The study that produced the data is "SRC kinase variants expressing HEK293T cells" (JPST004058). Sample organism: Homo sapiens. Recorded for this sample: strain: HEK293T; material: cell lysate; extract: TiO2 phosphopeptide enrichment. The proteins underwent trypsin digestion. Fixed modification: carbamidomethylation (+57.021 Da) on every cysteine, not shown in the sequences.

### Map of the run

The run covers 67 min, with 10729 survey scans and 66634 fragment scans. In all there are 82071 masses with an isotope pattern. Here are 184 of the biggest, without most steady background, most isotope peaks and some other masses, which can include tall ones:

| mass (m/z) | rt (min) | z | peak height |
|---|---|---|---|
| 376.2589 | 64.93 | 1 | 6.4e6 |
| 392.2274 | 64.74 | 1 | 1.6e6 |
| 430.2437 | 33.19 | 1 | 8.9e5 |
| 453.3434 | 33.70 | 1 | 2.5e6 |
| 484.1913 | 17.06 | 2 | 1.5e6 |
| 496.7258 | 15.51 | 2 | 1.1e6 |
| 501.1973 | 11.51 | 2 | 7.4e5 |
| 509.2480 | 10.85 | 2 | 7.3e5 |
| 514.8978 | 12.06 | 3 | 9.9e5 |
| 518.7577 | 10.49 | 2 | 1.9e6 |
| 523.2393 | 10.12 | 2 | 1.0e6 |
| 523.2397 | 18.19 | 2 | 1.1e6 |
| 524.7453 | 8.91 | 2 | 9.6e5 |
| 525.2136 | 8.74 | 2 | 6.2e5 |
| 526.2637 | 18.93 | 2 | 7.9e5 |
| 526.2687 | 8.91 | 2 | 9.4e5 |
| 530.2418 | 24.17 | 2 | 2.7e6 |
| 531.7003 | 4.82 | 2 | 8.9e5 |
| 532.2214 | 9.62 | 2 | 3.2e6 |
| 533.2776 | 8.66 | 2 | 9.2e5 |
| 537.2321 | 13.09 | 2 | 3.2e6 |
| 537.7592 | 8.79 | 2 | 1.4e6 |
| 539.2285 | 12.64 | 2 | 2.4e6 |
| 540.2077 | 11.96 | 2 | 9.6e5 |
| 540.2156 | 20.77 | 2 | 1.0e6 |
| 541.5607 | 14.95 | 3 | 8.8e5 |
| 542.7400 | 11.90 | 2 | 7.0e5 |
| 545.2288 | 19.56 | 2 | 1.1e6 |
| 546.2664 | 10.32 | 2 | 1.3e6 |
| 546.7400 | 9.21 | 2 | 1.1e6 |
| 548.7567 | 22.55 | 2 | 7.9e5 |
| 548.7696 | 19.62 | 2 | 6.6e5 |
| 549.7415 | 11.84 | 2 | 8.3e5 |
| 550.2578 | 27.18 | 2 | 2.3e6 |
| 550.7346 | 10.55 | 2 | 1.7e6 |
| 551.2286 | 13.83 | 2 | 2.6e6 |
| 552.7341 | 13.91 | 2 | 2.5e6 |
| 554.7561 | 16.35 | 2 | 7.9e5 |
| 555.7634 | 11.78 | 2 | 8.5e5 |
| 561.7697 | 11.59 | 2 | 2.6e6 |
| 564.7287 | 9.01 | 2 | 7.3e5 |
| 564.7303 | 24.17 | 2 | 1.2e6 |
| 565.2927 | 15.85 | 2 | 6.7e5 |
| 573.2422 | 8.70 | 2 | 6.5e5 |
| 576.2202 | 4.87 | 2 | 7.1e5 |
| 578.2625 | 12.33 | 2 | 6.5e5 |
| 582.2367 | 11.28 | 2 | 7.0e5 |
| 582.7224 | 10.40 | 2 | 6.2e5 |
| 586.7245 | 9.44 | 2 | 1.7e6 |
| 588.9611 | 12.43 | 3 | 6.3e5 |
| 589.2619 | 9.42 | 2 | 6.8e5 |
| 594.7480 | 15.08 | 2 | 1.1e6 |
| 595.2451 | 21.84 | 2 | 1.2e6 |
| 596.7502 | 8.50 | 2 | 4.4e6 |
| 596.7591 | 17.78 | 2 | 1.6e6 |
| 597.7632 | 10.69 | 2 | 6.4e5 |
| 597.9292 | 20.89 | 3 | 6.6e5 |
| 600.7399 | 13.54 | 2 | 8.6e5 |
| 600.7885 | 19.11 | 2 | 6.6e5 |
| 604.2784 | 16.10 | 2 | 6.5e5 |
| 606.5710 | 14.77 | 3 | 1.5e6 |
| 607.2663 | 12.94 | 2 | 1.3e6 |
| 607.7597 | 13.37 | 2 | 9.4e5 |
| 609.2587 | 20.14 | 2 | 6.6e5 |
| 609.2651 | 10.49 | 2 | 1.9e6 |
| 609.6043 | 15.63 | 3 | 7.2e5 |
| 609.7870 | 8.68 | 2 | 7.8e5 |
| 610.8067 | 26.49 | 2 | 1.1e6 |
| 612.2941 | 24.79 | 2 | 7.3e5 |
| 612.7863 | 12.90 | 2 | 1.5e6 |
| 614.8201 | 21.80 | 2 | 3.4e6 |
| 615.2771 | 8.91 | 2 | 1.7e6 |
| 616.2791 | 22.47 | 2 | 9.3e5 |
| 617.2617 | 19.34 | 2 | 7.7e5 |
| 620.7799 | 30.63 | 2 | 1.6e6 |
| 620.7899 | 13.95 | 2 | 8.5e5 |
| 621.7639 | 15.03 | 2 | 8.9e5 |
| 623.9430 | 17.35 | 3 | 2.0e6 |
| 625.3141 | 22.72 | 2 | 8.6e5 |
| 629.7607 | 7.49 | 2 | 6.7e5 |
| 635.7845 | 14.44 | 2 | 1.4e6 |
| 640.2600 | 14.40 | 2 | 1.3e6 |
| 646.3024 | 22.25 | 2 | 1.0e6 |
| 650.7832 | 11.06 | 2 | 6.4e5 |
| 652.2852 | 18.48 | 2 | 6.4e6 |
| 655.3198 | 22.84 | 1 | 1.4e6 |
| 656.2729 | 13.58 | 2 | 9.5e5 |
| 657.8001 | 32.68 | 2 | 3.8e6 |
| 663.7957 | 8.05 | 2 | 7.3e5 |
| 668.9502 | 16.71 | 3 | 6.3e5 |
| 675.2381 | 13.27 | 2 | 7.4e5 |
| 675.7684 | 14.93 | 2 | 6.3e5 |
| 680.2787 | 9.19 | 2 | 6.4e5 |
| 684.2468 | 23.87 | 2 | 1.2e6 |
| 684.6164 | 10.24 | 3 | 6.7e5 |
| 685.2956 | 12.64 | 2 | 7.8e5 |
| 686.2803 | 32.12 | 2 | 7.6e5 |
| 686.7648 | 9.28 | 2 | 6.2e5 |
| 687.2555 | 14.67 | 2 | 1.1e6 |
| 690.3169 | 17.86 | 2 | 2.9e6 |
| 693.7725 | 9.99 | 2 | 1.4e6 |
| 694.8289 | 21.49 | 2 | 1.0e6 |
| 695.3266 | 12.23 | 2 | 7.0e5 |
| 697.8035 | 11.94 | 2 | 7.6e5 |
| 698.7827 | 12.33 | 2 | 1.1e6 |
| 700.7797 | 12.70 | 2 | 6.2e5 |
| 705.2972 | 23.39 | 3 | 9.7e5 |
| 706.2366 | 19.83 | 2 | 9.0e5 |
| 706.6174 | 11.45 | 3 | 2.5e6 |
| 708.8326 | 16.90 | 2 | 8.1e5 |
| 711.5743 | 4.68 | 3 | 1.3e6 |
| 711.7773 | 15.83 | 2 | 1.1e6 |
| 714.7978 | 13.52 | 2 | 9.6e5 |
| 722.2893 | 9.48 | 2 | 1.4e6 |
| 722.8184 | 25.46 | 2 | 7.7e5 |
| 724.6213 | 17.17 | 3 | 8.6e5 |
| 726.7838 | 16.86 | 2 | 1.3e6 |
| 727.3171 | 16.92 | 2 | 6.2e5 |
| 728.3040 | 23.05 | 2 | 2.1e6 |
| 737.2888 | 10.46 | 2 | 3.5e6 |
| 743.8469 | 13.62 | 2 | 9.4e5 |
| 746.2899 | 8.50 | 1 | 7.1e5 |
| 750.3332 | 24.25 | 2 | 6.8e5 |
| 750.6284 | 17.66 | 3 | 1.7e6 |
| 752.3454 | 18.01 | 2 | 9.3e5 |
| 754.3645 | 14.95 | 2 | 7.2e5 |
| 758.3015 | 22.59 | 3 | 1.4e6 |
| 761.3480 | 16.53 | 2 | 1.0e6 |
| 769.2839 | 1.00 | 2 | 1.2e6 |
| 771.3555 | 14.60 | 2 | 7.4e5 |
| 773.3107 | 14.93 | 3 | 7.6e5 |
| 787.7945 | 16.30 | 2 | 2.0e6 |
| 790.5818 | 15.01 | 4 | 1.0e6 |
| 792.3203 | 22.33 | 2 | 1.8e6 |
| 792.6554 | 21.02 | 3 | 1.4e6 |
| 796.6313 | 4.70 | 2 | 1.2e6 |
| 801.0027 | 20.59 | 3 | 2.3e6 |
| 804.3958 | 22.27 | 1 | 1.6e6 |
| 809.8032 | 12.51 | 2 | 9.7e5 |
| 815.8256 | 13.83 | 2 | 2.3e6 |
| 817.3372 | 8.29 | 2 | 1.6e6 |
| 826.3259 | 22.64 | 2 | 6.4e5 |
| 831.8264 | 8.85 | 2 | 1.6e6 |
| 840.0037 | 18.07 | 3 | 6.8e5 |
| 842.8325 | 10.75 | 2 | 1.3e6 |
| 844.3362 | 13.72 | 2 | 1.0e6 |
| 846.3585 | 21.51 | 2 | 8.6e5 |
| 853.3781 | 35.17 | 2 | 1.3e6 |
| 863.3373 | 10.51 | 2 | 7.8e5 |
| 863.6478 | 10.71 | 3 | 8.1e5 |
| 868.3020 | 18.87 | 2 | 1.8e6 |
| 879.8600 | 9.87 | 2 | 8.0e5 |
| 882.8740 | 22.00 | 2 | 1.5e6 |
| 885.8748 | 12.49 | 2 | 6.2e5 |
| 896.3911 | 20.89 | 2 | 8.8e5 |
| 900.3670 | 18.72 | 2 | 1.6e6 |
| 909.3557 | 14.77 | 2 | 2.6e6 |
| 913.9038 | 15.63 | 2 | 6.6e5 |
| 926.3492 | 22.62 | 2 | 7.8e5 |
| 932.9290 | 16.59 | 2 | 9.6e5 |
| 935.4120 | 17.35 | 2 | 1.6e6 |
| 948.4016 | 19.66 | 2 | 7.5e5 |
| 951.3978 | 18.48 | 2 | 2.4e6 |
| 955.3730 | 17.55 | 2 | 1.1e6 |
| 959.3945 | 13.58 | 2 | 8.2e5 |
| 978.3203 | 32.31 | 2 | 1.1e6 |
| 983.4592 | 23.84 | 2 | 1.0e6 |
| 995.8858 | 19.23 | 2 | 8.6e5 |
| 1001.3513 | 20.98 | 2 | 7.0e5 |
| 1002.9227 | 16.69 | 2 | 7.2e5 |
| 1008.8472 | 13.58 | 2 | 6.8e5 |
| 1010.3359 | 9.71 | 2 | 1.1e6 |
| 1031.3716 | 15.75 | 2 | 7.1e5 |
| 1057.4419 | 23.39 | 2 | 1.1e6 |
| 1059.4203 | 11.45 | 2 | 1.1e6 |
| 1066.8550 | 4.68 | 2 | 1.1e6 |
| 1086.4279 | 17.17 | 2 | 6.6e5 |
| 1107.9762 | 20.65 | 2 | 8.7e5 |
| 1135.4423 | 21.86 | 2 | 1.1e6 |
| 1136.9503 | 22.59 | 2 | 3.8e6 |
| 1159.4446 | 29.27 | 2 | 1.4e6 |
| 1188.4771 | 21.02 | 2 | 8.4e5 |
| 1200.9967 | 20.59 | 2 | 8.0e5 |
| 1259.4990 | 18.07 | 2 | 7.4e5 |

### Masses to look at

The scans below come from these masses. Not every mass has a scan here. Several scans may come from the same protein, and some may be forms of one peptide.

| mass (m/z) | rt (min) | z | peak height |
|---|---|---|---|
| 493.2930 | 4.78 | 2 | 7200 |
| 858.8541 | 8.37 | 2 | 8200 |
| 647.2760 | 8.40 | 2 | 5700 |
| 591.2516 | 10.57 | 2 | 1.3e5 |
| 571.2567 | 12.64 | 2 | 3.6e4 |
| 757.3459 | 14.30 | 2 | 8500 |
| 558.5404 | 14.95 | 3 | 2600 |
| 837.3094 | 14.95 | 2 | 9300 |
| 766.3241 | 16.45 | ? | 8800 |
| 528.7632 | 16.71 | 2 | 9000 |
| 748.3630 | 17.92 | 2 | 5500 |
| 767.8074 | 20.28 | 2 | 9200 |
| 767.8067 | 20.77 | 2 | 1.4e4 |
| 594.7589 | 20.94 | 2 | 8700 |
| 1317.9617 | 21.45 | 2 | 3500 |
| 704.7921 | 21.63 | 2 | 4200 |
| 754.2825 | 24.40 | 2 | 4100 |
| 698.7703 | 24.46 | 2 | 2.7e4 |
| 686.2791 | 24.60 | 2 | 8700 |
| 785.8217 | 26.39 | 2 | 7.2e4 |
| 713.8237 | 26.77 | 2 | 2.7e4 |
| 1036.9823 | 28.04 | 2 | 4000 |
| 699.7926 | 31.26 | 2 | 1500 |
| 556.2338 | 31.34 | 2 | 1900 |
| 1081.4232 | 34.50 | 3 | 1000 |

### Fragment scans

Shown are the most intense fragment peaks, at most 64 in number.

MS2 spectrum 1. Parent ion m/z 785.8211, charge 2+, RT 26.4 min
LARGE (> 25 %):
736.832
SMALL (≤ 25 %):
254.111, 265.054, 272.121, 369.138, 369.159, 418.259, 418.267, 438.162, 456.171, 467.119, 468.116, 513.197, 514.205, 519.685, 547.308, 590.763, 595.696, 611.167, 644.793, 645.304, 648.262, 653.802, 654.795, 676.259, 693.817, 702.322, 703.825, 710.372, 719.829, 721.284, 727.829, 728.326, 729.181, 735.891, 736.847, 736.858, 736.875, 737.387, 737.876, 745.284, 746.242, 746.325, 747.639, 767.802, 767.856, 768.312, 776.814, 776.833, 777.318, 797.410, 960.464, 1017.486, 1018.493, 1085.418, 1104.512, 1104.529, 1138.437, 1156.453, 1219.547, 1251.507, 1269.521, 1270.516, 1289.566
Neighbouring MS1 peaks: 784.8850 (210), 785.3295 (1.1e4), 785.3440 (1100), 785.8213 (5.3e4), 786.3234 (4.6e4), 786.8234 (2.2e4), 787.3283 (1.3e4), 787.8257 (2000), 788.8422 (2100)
Peptide call: S[Phospho]PSDSGYSYETIGK
Estimated probability: 98%
From: Microtubule-associated protein 1B (MAP1B, P46821)
Ion assignments:
- prec-H3PO4++, 736.832
- prec-NH3++, 777.318
- y7+, 797.410
- prec-H2O++, 776.814
- b7-H3PO4+, 676.259
- y11+, 1219.547
- b4+, 467.119
- b3-H3PO4+, 254.111
- y9+, 1017.486
- y6+, 710.372
- y12-H2O++, 644.793
- y13++, 702.322
- y4+, 418.267
- y10+, 1104.529
- y8+, 960.464
- y5+, 547.308
- b2+, 265.054
- b5-H3PO4+, 456.171
- b12-H3PO4+ 13C, 1270.516
- b11-H3PO4+, 1156.453
- y12-NH3+, 1289.566
- b4-H3PO4+, 369.138
- y13-NH3++, 693.817
- b6-H3PO4+, 513.197
- b12-H3PO4+, 1269.521
- b6+, 611.167
- y12++, 653.802

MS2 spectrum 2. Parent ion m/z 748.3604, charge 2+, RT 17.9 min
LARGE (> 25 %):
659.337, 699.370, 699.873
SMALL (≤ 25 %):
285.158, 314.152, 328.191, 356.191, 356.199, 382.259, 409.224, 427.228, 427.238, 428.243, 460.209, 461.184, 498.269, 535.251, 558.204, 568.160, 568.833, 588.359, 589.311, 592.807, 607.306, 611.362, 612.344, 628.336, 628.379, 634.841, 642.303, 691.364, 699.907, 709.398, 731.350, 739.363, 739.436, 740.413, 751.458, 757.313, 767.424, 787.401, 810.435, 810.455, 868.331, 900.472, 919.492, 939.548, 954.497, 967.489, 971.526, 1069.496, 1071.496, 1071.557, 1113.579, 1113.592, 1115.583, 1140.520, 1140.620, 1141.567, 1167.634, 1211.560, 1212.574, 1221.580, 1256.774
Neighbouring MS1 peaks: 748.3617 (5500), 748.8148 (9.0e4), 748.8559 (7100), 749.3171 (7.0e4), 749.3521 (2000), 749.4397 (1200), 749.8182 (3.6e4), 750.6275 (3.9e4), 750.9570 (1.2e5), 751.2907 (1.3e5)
Peptide call: AAAAAAALQAKS[Phospho]DEK
Estimated probability: 99%
From: Large ribosomal subunit protein uL4 (RPL4, P36578)
Ion assignments:
- prec-H3PO4++, 699.370
- y6-H3PO4+, 659.337
- y13-H3PO4++, 628.336
- y6+, 757.313
- b4+, 285.158
- b5+, 356.191
- y9-H3PO4+, 971.526
- y7-NH3+, 868.331
- y12-H3PO4++, 592.807
- y9+, 1069.496
- b6-H2O+, 409.224
- b7+, 498.269
- y4-H3PO4+, 460.209
- y11-H3PO4+, 1113.592
- b8+, 611.362
- prec-H2O++, 739.363
- y7-H3PO4+, 787.401
- y11+, 1211.560
- y9++, 535.251
- y8-H3PO4+, 900.472
- y10+, 1140.520
- b6+, 427.228
- b10+, 810.455

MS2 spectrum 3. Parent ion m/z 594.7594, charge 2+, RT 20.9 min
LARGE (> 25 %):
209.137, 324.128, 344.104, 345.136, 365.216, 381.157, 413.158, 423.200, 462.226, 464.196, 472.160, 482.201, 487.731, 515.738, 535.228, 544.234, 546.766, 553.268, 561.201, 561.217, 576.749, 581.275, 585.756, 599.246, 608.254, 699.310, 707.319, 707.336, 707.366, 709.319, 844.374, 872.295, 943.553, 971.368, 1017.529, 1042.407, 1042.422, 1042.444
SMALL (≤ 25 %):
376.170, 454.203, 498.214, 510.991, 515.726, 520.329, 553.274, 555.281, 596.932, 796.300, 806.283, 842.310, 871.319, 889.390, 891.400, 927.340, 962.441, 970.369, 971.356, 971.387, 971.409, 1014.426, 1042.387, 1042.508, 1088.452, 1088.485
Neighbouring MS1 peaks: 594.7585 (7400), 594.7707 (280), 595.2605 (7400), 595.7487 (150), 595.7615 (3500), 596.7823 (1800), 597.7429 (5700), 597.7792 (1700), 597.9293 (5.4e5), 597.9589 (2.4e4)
Peptide call: TGGEHVY[Phospho]FAK
Estimated probability: 99%
From: THO complex subunit 1 (THOC1, Q96FV9)
Ion assignments:
- y5+, 707.319
- b9+, 1042.407
- y4+, 608.254
- prec-H2O++, 585.756
- b6+, 581.275
- internal GEHV, 423.200
- y3+, 365.216
- y6+, 844.374
- b5+, 482.201
- y9++, 544.234
- b5-H2O+, 464.196
- b8+, 971.368
- b4+, 345.136
- y9-H2O++, 535.228
- b7-H2O+, 806.283
- y8++, 515.726
- a5+, 454.203
- a6+, 553.274

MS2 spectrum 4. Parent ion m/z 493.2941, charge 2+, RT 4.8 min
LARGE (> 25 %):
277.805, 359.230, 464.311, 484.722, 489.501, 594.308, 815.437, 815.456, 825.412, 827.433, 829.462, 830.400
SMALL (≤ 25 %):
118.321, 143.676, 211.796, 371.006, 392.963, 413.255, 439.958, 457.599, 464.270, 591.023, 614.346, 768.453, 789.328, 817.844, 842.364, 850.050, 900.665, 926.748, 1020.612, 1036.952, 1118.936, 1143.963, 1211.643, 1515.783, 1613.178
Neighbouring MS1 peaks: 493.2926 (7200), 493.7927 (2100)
Peptide call: none found

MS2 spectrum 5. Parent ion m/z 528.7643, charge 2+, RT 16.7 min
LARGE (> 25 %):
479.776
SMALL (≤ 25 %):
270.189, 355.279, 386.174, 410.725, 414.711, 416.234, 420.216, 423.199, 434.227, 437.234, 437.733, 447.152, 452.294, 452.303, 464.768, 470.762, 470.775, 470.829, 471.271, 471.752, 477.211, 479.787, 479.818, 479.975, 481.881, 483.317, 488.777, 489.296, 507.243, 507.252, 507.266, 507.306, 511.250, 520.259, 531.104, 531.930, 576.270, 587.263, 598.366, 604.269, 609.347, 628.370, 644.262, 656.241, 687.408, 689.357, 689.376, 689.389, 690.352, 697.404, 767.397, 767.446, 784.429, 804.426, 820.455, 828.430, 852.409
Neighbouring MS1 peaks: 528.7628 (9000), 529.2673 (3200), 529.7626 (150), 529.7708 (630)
Peptide call: IRLS[Phospho]SSASR
Estimated probability: 95%
From: YTH domain-containing protein 1 (YTHDC1, Q96MU7)
Ion assignments:
- prec-H3PO4++, 479.776
- y7-H3PO4+, 689.357
- b4-H3PO4+, 452.294
- b7-H3PO4+, 697.404
- prec-NH3++, 520.259
- y5+, 507.252
- b8-H3PO4+, 784.429
- y4+, 420.216
- y6-H3PO4+, 576.270
- b2+, 270.189
- a3+, 355.279
- y6-H2O+, 656.241

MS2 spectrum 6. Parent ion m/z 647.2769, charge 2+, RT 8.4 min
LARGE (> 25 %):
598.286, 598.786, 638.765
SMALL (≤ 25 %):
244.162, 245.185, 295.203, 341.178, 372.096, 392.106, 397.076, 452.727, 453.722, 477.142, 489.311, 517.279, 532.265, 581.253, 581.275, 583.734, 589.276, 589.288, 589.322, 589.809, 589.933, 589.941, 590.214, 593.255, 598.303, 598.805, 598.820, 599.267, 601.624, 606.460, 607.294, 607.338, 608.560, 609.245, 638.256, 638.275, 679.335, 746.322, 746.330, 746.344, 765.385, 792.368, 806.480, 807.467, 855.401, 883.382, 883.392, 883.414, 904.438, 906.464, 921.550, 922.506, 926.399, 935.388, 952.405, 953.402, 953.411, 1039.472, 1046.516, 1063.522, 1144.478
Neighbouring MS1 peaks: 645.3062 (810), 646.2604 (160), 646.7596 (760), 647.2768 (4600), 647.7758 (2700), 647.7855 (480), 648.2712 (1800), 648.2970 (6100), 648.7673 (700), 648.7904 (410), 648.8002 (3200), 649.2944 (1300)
Peptide call: CNDSLRHS[Phospho]PK
Estimated probability: 99%
From: Structural maintenance of chromosomes flexible hinge domain-containing protein 1 (SMCHD1, A6NHR9)
Ion assignments:
- prec-H3PO4++ 13C, 598.786
- prec-H3PO4++, 598.286
- prec-NH3++, 638.765
- prec-H2O++, 638.275
- y2+, 244.162
- b3-H2O+, 372.096
- y7++, 452.727
- b4+, 477.142
- b7+, 883.382
- b5+, 590.214
- b8-H3PO4+ 13C, 953.402
- b8-H3PO4+, 952.405
- y7+, 904.438
- b6+, 746.322

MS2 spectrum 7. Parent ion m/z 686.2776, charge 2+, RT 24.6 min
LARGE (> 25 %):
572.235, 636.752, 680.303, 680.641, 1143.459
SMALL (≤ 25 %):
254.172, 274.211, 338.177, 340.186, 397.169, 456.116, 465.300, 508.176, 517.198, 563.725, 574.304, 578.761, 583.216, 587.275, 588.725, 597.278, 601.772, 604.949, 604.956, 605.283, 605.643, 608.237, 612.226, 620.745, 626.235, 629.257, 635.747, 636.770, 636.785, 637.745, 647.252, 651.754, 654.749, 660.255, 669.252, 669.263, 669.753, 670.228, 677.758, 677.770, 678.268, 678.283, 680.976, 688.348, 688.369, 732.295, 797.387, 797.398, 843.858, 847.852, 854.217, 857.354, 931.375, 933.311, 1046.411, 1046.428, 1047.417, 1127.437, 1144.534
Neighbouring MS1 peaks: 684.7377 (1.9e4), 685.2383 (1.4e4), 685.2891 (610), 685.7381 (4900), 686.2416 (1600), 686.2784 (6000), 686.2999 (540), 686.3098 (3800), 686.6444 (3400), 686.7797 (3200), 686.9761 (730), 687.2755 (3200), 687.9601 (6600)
Peptide call: NNPDY[Phospho]NWNVR
Estimated probability: 99%
From: Chromodomain-helicase-DNA-binding protein 2 (CHD2, O14647)
Ion assignments:
- y8++, 572.235
- y8+, 1143.459
- y9++, 629.257
- y7+ 13C, 1047.417
- y7+, 1046.411
- prec-NH3++, 677.770
- y5+, 688.348
- internal PDY[Phospho], 456.116
- y4+, 574.304
- y6+, 931.375
- y8-NH3++, 563.725
- y9-NH3++, 620.745

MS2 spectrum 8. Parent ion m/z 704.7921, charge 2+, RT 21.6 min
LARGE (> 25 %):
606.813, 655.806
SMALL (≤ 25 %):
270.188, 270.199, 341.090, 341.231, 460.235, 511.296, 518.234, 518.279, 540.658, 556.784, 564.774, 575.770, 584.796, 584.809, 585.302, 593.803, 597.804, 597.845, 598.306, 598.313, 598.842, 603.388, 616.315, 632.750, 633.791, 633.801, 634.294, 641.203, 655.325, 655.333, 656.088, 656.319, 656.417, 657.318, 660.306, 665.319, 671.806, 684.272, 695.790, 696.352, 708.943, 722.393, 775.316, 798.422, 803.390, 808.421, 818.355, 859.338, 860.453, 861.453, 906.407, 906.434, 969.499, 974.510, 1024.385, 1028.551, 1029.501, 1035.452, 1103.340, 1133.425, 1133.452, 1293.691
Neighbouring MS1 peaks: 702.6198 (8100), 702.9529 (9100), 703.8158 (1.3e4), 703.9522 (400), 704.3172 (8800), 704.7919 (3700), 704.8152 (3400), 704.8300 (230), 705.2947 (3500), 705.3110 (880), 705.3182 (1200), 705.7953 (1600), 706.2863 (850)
Peptide call: RLAS[Phospho]TS[Phospho]DIEEK
Estimated probability: 75%
Alternatives: RLAST[Phospho]S[Phospho]DIEEK (prob. 20%)
The doubt is over which residue is modified.
From: Protein phosphatase 1 regulatory subunit 12A (PPP1R12A, O14974)
Ion assignments for the leading candidate:
- prec-H3PO4++, 655.806
- y4+, 518.279
- b2+, 270.188
- b8-H3PO4+, 906.407
- prec-H2O++, 695.790
- b9-H3PO4++, 518.234
- y7-H3PO4+, 803.390
- b5-H3PO4+, 511.296
- b9-H3PO4+, 1035.452
- b9+, 1133.425
- b3+, 341.231

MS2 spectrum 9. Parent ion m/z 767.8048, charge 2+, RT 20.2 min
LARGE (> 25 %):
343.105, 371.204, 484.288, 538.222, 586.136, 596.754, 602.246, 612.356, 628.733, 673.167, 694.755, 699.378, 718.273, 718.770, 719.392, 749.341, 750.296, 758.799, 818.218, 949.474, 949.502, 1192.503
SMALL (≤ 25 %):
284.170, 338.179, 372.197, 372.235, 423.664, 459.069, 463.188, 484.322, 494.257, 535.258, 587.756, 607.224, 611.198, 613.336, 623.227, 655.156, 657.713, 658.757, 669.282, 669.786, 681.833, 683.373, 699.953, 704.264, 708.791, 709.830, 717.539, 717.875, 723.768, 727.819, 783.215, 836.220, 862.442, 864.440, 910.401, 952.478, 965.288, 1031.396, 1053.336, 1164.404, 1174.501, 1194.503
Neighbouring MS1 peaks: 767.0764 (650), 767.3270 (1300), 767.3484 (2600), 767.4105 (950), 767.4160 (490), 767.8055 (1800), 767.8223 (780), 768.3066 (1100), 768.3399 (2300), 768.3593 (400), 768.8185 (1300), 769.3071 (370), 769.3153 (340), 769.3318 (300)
Peptide call: VY[Phospho]Y[Phospho]SYSQISHK
Estimated probability: 99%
From: Tuftelin-interacting protein 11 (TFIP11, Q9UBB9)
Ion assignments:
- y6+, 699.378
- prec-H2O++, 758.799
- b2+, 343.105
- y8+, 949.474
- y3+, 371.204
- b3+, 586.136
- b4+, 673.167
- y10++, 718.273
- y4+, 484.288
- y9+, 1192.503
- b10++, 694.755
- y9++, 596.754
- b5-H2O+, 818.218
- b4-H2O+, 655.156
- y7+, 862.442
- y9-H2O+, 1174.501
- b8+, 1164.404
- y9-H2O++, 587.756
- y2+, 284.170

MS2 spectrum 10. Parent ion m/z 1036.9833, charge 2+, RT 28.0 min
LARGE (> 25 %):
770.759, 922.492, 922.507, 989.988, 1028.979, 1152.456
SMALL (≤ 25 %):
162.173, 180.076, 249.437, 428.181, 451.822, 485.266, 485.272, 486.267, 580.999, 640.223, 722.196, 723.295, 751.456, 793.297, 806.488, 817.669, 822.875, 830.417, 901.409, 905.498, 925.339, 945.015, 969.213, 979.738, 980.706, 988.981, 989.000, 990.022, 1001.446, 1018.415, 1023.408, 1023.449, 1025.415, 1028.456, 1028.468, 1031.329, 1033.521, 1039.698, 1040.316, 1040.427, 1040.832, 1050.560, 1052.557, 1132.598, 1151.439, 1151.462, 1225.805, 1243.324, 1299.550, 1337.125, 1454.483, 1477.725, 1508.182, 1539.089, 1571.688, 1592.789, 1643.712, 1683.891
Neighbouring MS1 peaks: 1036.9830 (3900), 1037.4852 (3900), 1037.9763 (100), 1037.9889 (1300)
Peptide call: ALSGTS[Phospho]PDDVQPGPSVGPPSK
Estimated probability: 70%
Alternatives: ALSGT[Phospho]SPDDVQPGPSVGPPSK (prob. 15%)
The doubt is over which residue is modified.
From: Nitric oxide synthase-interacting protein (NOSIP, Q9Y314)
Ion assignments for the leading candidate:
- y10+, 922.507
- y18++, 901.409
- prec-NH3++, 1028.468
- y5+, 485.272
- b11+, 1151.462
- y16+, 1643.712
- y11+, 1050.560
- b10+, 1023.408
- y12-NH3+, 1132.598
- y20++, 1001.446
- b16-NH3+, 1571.688
- y11-NH3+, 1033.521

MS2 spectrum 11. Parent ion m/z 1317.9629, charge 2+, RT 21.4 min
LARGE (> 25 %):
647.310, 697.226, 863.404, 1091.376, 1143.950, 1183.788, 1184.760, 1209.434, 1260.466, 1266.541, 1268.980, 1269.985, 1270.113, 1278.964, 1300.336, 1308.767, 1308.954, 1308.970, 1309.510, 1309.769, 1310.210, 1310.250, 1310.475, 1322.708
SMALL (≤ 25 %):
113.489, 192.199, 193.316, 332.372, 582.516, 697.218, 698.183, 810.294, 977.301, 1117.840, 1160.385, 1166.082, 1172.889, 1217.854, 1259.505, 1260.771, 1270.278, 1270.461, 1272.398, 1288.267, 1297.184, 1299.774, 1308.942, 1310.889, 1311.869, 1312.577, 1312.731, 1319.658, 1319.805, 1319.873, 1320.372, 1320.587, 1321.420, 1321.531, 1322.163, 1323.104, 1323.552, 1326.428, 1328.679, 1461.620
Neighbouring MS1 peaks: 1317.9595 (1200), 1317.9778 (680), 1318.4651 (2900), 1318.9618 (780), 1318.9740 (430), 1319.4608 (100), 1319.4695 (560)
Peptide call: ERDS[Phospho]ELSDTDS[Phospho]GCCLGQSESDK
Estimated probability: 25%
Alternatives: ERDS[Phospho]ELS[Phospho]DTDSGCCLGQSESDK (prob. 15%); ERDS[Phospho]ELSDTDSGCCLGQSES[Phospho]DK (prob. 5%); ERDS[Phospho]ELSDTDSGCCLGQS[Phospho]ESDK (prob. 5%)
The doubt is over which residue is modified.
From: E3 ubiquitin-protein ligase UHRF1 (UHRF1, Q96T88), if the peptide is right
Ion assignments for the leading candidate:
- prec-H2O++, 1308.954
- prec-H3PO4++, 1268.980
- y12-H3PO4+, 1309.510
- y8+, 863.404
- b6+, 810.294
- b5+, 697.218

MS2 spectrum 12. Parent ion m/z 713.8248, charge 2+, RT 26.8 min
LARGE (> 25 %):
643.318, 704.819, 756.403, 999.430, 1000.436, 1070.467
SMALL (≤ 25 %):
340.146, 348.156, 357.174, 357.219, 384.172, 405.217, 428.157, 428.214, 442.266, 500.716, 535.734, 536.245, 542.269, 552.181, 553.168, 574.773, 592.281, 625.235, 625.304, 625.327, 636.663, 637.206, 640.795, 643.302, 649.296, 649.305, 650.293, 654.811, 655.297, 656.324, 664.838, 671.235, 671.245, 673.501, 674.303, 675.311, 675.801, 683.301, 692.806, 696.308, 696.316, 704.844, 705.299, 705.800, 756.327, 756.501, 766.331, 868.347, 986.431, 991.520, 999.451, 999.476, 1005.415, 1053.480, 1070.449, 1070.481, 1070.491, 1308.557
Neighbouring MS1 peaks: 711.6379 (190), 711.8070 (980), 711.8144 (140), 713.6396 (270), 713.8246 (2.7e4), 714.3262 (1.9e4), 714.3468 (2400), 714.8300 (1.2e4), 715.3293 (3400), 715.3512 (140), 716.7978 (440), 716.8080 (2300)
Peptide call: ENIAY[Phospho]LTHTER
Estimated probability: 99%
From: Tuftelin-interacting protein 11 (TFIP11, Q9UBB9)
Ion assignments:
- prec-H2O++, 704.819
- y5+, 643.318
- y8+, 1070.467
- y6+, 756.403
- y7+, 999.430
- y7+ 13C, 1000.436
- y4+, 542.269
- y8++, 535.734
- y10++, 649.305
- y9++, 592.281
- b3+, 357.174
- prec-H3PO4++, 664.838
- prec-NH3++ 13C, 705.800
- b7-NH3+, 868.347
- b5+, 671.245
- internal IAY[Phospho], 428.157
- b8-NH3+, 1005.415
- y5-H2O+, 625.304
- b3-NH3+, 340.146
- y10-NH3++, 640.795
- prec-NH3++, 705.299
- b4+, 428.214

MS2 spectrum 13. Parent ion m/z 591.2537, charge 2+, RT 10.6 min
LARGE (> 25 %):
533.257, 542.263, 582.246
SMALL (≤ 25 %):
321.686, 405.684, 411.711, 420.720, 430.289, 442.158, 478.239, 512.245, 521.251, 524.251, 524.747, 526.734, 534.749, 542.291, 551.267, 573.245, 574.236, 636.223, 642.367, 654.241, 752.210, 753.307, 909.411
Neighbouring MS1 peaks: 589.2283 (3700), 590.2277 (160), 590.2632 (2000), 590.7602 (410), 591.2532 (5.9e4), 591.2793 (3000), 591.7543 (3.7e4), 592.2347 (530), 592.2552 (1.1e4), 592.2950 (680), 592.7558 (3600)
Peptide call: ENES[Phospho]PDVRR
Estimated probability: 99%
From: THO complex subunit 1 (THOC1, Q96FV9)
Ion assignments:
- prec-H3PO4++, 542.263
- prec-H2O++, 582.246
- y5+, 642.367
- y3+, 430.289
- y5++, 321.686
- b6+, 752.210
- y7-H3PO4++, 420.720
- b6-H3PO4+, 654.241
- b7-H3PO4+, 753.307
- y8++, 526.734
- b4-H3PO4+, 442.158
- b8-H3PO4+, 909.411

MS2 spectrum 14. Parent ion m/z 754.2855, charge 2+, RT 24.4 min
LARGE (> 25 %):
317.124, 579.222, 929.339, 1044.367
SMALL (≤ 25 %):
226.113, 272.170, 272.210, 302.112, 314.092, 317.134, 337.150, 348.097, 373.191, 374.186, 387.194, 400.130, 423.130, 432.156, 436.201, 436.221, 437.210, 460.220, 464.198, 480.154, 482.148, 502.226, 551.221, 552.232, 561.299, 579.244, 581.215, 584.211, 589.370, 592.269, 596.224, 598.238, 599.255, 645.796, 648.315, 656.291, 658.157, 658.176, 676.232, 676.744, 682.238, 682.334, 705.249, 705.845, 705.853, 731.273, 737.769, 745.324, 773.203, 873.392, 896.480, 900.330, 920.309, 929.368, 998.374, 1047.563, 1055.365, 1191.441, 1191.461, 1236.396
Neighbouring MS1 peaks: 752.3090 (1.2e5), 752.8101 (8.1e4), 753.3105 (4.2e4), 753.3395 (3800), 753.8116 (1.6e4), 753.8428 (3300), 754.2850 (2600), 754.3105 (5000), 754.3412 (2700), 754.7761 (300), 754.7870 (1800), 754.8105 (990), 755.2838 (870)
Peptide call: VGCFDPY[Phospho]SDDPR
Estimated probability: 98%
From: Lethal(2) giant larvae protein homolog 1 (LLGL1, Q15334)
Ion assignments:
- y7+, 929.339
- y8+, 1044.367
- b3+, 317.124
- b5+, 579.222
- internal PY[Phospho]SDD, 658.176
- y2+, 272.170
- internal GCFD, 480.154
- y3+, 387.194
- y4+, 502.226
- b10+, 1236.396
- b4+, 464.198
- y9++, 596.224
- y10++, 676.232
- y9+, 1191.441
- a4+, 436.201
- internal CFD, 423.130

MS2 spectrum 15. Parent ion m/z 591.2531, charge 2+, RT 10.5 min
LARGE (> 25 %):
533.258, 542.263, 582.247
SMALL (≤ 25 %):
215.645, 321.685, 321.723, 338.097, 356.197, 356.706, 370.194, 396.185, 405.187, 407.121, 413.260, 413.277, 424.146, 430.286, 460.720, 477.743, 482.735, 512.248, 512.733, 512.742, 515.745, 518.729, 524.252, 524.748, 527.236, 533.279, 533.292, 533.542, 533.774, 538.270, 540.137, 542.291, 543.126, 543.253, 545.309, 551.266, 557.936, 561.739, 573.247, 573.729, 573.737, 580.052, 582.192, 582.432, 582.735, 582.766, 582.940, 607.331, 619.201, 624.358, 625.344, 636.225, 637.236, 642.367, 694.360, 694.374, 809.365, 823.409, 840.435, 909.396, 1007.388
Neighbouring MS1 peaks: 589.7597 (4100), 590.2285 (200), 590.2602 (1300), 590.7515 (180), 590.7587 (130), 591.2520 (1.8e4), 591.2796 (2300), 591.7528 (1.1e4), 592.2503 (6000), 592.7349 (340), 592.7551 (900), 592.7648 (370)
Same precursor as scan 13 and at about the same time. Recurring here: scan 13's y3+, y5+ and y5++.
Peptide call: ENES[Phospho]PDVRR
Estimated probability: 99%
From: THO complex subunit 1 (THOC1, Q96FV9)
Ion assignments:
- prec-H3PO4++, 542.263
- prec-H2O++, 582.247
- y5++, 321.685
- y5+, 642.367
- y3+, 430.286
- y8-H3PO4++, 477.743
- y7-H3PO4+, 840.435
- y4+, 545.309
- y6++, 405.187
- y5-NH3+, 625.344
- b4+, 540.137
- y3-NH3+, 413.260
- b8+, 1007.388
- b8-H3PO4+, 909.396
- y6-H2O++, 396.185
- y6-H3PO4++, 356.197
- y5-H2O+, 624.358
- y6+, 809.365
- prec-NH3++, 582.735

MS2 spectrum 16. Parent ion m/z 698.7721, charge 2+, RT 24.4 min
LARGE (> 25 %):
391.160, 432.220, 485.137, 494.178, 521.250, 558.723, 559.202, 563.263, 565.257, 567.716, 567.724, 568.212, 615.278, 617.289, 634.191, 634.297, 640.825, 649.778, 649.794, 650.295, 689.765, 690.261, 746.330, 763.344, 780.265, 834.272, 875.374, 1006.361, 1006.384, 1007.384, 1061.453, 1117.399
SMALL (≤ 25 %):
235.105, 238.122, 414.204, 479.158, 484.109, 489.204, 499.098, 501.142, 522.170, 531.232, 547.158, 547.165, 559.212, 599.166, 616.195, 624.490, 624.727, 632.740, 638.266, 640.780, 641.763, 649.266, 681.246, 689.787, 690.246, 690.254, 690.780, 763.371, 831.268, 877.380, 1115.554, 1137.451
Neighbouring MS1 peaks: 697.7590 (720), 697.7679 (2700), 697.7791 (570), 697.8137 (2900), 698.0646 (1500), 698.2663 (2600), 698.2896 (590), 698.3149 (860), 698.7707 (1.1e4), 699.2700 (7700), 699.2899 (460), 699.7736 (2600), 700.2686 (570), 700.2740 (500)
Peptide call: DFQY[Phospho]EAMQER
Estimated probability: 90%
From: Tuftelin-interacting protein 11 (TFIP11, Q9UBB9)
Ion assignments:
- y3+, 432.220
- prec-H3PO4++, 649.778
- y6+, 763.344
- b6+, 834.272
- y5+, 634.297
- y8-NH3++, 559.202
- b4+, 634.191
- y8++, 567.716
- b3+, 391.160
- y7+, 1006.361
- y8-NH3+, 1117.399
- y4+, 563.263
- prec-H2O++, 689.765
- prec-NH3++, 690.254
- y3-H2O+, 414.204
- a2+, 235.105
- y9-NH3++, 632.740

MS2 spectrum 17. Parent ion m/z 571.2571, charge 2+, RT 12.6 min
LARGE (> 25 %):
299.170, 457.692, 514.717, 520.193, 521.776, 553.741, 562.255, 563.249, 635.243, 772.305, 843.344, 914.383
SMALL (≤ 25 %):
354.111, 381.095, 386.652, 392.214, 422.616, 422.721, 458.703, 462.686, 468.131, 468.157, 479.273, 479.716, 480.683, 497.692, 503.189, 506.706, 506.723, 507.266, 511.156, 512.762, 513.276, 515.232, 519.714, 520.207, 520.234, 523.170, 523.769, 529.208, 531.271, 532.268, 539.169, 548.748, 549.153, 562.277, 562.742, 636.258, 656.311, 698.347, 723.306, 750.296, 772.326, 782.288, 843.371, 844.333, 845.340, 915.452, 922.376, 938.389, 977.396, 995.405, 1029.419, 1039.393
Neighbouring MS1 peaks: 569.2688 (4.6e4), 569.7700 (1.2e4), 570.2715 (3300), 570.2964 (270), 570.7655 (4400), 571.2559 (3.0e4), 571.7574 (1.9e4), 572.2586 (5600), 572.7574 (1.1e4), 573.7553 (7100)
Peptide call: LNAAHY[Phospho]STGK
Estimated probability: 99%
From: RING-type E3 ubiquitin-protein ligase PPIL2 (PPIL2, Q13356)
Ion assignments:
- y9++, 514.717
- y8+, 914.383
- y6+, 772.305
- y5+, 635.243
- prec-H2O++, 562.255
- y7+, 843.344
- y8++, 457.692
- b3+, 299.170
- b8+, 938.389
- prec-NH3++, 562.742
- internal AAHY[Phospho], 523.170
- y4+, 392.214
- internal HY[Phospho], 381.095
- b6+, 750.296
- b5+, 507.266
- y6++, 386.652
- b9-H2O+, 977.396
- b9+, 995.405
- a5+, 479.273
- internal HY[Phospho]S, 468.131
- internal AHY[Phospho]S, 539.169

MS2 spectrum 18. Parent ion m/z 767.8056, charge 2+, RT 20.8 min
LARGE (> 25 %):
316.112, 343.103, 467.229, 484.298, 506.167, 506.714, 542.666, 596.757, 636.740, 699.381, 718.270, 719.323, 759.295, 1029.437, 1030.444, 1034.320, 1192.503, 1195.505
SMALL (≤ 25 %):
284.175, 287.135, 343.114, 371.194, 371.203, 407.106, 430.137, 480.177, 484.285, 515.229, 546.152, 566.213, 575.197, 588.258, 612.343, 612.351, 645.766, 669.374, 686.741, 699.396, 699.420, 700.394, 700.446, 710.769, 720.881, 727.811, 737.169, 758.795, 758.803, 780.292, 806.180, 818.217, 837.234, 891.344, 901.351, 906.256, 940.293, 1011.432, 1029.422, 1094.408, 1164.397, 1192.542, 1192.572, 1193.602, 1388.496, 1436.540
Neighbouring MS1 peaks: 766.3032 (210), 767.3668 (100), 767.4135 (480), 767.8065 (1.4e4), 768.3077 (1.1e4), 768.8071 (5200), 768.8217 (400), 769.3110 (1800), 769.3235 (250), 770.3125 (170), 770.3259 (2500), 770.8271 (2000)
Same precursor as scan 9. A modification may sit on another residue here, which would move the fragments between the two sites. Recurring here: that scan's b8+, y2+, y3+, y4+, y6+, y9+, y9++ and y10++.
Peptide call: VY[Phospho]YSY[Phospho]SQISHK
Estimated probability: 99%
From: Tuftelin-interacting protein 11 (TFIP11, Q9UBB9)
Ion assignments:
- b2+, 343.103
- y10++, 718.270
- b3+, 506.167
- y8+ 13C, 1030.444
- y8+, 1029.437
- y9++, 596.757
- prec-NH3++, 759.295
- y9+, 1192.503
- y6+, 699.381
- y8-NH3++, 506.714
- y3+, 371.203
- y5+, 612.343
- b10+, 1388.496
- prec-H2O++, 758.803
- y4+, 484.285
- b5-H2O+, 818.217
- y8++, 515.229
- b8+, 1164.397
- y2+, 284.175
- b4-H2O+, 575.197
- y8-H2O+, 1011.432

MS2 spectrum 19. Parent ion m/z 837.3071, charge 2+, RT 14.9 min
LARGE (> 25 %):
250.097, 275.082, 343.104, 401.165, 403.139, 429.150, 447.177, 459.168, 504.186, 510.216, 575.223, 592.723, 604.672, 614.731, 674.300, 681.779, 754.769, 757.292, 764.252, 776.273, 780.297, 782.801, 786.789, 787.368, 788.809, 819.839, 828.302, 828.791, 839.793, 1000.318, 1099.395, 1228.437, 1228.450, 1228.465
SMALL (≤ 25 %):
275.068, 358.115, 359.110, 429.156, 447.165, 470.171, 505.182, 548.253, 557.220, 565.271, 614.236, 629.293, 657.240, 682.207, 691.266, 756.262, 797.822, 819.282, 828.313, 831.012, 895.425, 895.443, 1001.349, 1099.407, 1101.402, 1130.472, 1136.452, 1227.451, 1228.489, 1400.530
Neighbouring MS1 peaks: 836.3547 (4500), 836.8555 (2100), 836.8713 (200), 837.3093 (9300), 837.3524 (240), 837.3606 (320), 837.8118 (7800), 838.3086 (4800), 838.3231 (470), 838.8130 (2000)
Peptide call: NCTAGAVY[Phospho]TY[Phospho]HEK
Estimated probability: 99%
From: Nitric oxide synthase-interacting protein (NOSIP, Q9Y314)
Ion assignments:
- y6+, 1000.318
- b5+, 504.186
- y5+, 757.292
- y7+, 1099.395
- b6+, 575.223
- b12++, 764.252
- b2+, 275.082
- prec-H2O++, 828.302
- b7+, 674.300
- y12++, 780.297
- prec-NH3++, 828.791
- b4+, 447.165
- b4-H2O+, 429.156
- b9-NH3+, 1001.349
- y9++, 614.236
- b3-H2O+, 358.115
- y11-H2O++, 691.266
- y9+, 1227.451
- b6-H2O+, 557.220

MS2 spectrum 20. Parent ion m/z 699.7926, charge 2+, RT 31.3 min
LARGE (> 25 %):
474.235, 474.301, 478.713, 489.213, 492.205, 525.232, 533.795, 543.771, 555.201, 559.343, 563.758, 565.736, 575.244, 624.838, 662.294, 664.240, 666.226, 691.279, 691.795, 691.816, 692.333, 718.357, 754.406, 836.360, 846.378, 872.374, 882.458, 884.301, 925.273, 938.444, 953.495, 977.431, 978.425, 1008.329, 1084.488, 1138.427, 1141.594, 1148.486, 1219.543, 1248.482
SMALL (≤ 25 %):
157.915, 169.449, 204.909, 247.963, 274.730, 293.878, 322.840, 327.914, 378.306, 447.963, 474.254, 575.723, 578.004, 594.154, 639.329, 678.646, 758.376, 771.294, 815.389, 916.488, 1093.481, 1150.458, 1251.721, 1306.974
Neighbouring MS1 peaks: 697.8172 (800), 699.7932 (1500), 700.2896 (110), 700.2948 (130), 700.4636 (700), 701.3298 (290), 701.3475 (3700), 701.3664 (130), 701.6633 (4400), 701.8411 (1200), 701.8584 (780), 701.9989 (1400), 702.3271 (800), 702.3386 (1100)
Peptide call: YSGNMEY[Phospho]VISR
Estimated probability: 90%
From: Serine/threonine-protein kinase LATS1 (LATS1, O95835)
Ion assignments:
- y4+, 474.301
- y9-H2O++, 565.736
- y7++, 489.213
- prec-NH3++, 691.279
- y6+, 846.378
- b7+, 925.273
- b6-H2O+, 664.240
- y9+, 1148.486
- y7+, 977.431

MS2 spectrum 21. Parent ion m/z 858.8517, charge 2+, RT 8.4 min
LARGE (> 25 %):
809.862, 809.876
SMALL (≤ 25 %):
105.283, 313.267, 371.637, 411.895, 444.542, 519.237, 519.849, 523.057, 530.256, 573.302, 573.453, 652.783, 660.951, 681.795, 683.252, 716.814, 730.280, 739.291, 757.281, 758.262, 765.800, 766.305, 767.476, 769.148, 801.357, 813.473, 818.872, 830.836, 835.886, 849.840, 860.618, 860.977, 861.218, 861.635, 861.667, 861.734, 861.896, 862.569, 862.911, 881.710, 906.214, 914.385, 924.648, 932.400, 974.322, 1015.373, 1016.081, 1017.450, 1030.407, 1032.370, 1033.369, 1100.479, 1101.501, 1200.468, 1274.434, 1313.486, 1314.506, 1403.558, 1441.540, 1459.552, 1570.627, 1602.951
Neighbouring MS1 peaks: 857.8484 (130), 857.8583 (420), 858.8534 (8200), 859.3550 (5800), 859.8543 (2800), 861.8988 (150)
Peptide call: SVAGKEDNTDT[Phospho]DQEK
Estimated probability: 85%
Alternatives: SVAGKEDNT[Phospho]DTDQEK (prob. 10%)
The doubt is over which residue is modified.
From: Kinesin-like protein KIF21A (KIF21A, Q7Z4S6)
Ion assignments for the leading candidate:
- prec-H3PO4++, 809.862
- y13-H3PO4++, 716.814
- y13++ 13C, 766.305
- prec-H2O++, 849.840
- b10+, 1017.450
- y13++, 765.800
- y11-H3PO4++, 652.783
- y13-NH3++, 757.281
- b11-H3PO4+, 1100.479
- y8-H3PO4+, 932.400
- y12++, 730.280
- y4+, 519.237
- y12+, 1459.552
- y10+, 1274.434
- b13+, 1441.540
- b12+, 1313.486

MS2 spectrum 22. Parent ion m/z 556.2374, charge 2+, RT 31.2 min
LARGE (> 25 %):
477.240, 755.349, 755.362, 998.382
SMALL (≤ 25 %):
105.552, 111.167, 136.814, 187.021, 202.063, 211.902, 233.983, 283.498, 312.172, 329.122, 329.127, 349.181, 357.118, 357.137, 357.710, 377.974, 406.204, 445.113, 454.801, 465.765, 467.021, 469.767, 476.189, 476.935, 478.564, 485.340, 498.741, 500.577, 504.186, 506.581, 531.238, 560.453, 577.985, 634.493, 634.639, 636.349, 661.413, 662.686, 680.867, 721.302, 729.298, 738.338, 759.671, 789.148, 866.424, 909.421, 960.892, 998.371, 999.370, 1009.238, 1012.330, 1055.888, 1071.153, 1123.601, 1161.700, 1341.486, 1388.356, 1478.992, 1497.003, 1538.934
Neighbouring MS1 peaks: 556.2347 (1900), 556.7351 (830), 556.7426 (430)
Peptide call: IY[Phospho]FMAGSSR
Estimated probability: 99%
From: Endoplasmin (HSP90B1, P14625)
Ion assignments:
- y7+, 755.349
- y5+, 477.240
- y8+, 998.382
- b2+, 357.118
- y4+, 406.204
- y3+, 349.181
- b3+, 504.186
- a2+, 329.127
- a3+, 476.189

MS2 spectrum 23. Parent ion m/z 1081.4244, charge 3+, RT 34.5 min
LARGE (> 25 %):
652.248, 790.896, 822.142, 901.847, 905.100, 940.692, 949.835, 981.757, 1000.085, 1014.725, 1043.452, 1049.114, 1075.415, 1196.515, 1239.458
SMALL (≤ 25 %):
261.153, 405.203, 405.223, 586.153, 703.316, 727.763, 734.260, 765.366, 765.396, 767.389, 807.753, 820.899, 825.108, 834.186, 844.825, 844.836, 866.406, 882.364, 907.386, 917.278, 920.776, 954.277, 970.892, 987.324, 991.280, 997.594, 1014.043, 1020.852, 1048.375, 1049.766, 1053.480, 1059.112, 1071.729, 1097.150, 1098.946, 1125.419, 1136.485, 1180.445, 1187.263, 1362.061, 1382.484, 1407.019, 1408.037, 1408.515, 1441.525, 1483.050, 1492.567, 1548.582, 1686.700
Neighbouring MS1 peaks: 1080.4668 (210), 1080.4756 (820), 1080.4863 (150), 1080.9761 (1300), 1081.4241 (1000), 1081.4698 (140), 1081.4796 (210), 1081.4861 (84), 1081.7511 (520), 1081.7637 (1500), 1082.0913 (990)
Peptide call: STGVSFWTQDSDENEQEQQS[Phospho]DTEEGSNK
Estimated probability: 50%
Alternatives: STGVSFWTQDSDENEQEQQSDT[Phospho]EEGSNK (prob. 30%); STGVSFWTQDSDENEQEQQSDTEEGS[Phospho]NK (prob. 5%)
The doubt is over which residue is modified.
From: Protein phosphatase 1 regulatory subunit 12A (PPP1R12A, O14974)
Ion assignments for the leading candidate:
- prec-H2O+++, 1075.415
- y15++, 901.847
- b11+, 1196.515
- y21++, 1239.458
- y2+, 261.153
- y14++, 844.825
- b7+, 765.366
- b8+, 866.406
- y4+, 405.203

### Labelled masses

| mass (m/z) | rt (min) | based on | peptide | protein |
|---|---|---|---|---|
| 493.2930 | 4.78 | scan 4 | unlabelled | - |
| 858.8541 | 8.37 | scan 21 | SVAGKEDNTDT[Phospho]DQEK (site uncertain) | KIF21A |
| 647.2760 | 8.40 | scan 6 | CNDSLRHS[Phospho]PK | SMCHD1 |
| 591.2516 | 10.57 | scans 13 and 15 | ENES[Phospho]PDVRR | THOC1 |
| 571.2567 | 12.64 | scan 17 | LNAAHY[Phospho]STGK | PPIL2 |
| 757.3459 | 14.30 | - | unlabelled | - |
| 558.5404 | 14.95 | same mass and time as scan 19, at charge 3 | NCTAGAVY[Phospho]TY[Phospho]HEK | NOSIP |
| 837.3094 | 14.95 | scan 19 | NCTAGAVY[Phospho]TY[Phospho]HEK | NOSIP |
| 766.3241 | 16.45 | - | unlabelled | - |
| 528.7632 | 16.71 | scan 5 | IRLS[Phospho]SSASR | YTHDC1 |
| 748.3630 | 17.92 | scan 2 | AAAAAAALQAKS[Phospho]DEK | RPL4 |
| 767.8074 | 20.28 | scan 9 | VY[Phospho]Y[Phospho]SYSQISHK | TFIP11 |
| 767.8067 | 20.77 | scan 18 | VY[Phospho]YSY[Phospho]SQISHK | TFIP11 |
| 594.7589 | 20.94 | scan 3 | TGGEHVY[Phospho]FAK | THOC1 |
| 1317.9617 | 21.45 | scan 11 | ERDS[Phospho]ELSDTDS[Phospho]GCCLGQSESDK (only a guess) | UHRF1, if the peptide is right |
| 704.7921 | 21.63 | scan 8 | RLAS[Phospho]TS[Phospho]DIEEK (site uncertain) | PPP1R12A |
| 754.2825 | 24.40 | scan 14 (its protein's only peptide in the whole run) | VGCFDPY[Phospho]SDDPR | LLGL1 (rests on one peptide) |
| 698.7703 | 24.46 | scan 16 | DFQY[Phospho]EAMQER | TFIP11 |
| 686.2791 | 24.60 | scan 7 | NNPDY[Phospho]NWNVR | CHD2 |
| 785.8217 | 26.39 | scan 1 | S[Phospho]PSDSGYSYETIGK | MAP1B |
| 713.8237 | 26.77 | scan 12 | ENIAY[Phospho]LTHTER | TFIP11 |
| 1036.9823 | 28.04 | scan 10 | ALSGTS[Phospho]PDDVQPGPSVGPPSK (site uncertain) | NOSIP |
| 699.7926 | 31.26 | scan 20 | YSGNMEY[Phospho]VISR | LATS1 |
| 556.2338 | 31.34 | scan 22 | IY[Phospho]FMAGSSR | HSP90B1 |
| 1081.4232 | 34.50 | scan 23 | STGVSFWTQDSDENEQEQQS[Phospho]DTEEGSNK (site uncertain) | PPP1R12A |

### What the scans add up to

- Scans 3, 13 and 15: 2 peptides of THO complex subunit 1 (THOC1, Q96FV9). These scans cover residues 291-300 and 557-565 of its 657 residues.
- Scans 8 and 23: 2 peptides of Protein phosphatase 1 regulatory subunit 12A (PPP1R12A, O14974). These scans cover residues 504-514 and 852-879 of its 1030 residues.
- Scans 9, 12, 16 and 18: 3 peptides of Tuftelin-interacting protein 11 (TFIP11, Q9UBB9). These scans cover residues 278-288, 729-739 and 742-751 of its 837 residues.
- Scans 10 and 19: 2 peptides of Nitric oxide synthase-interacting protein (NOSIP, Q9Y314). These scans cover residues 7-19 and 133-153 of its 301 residues.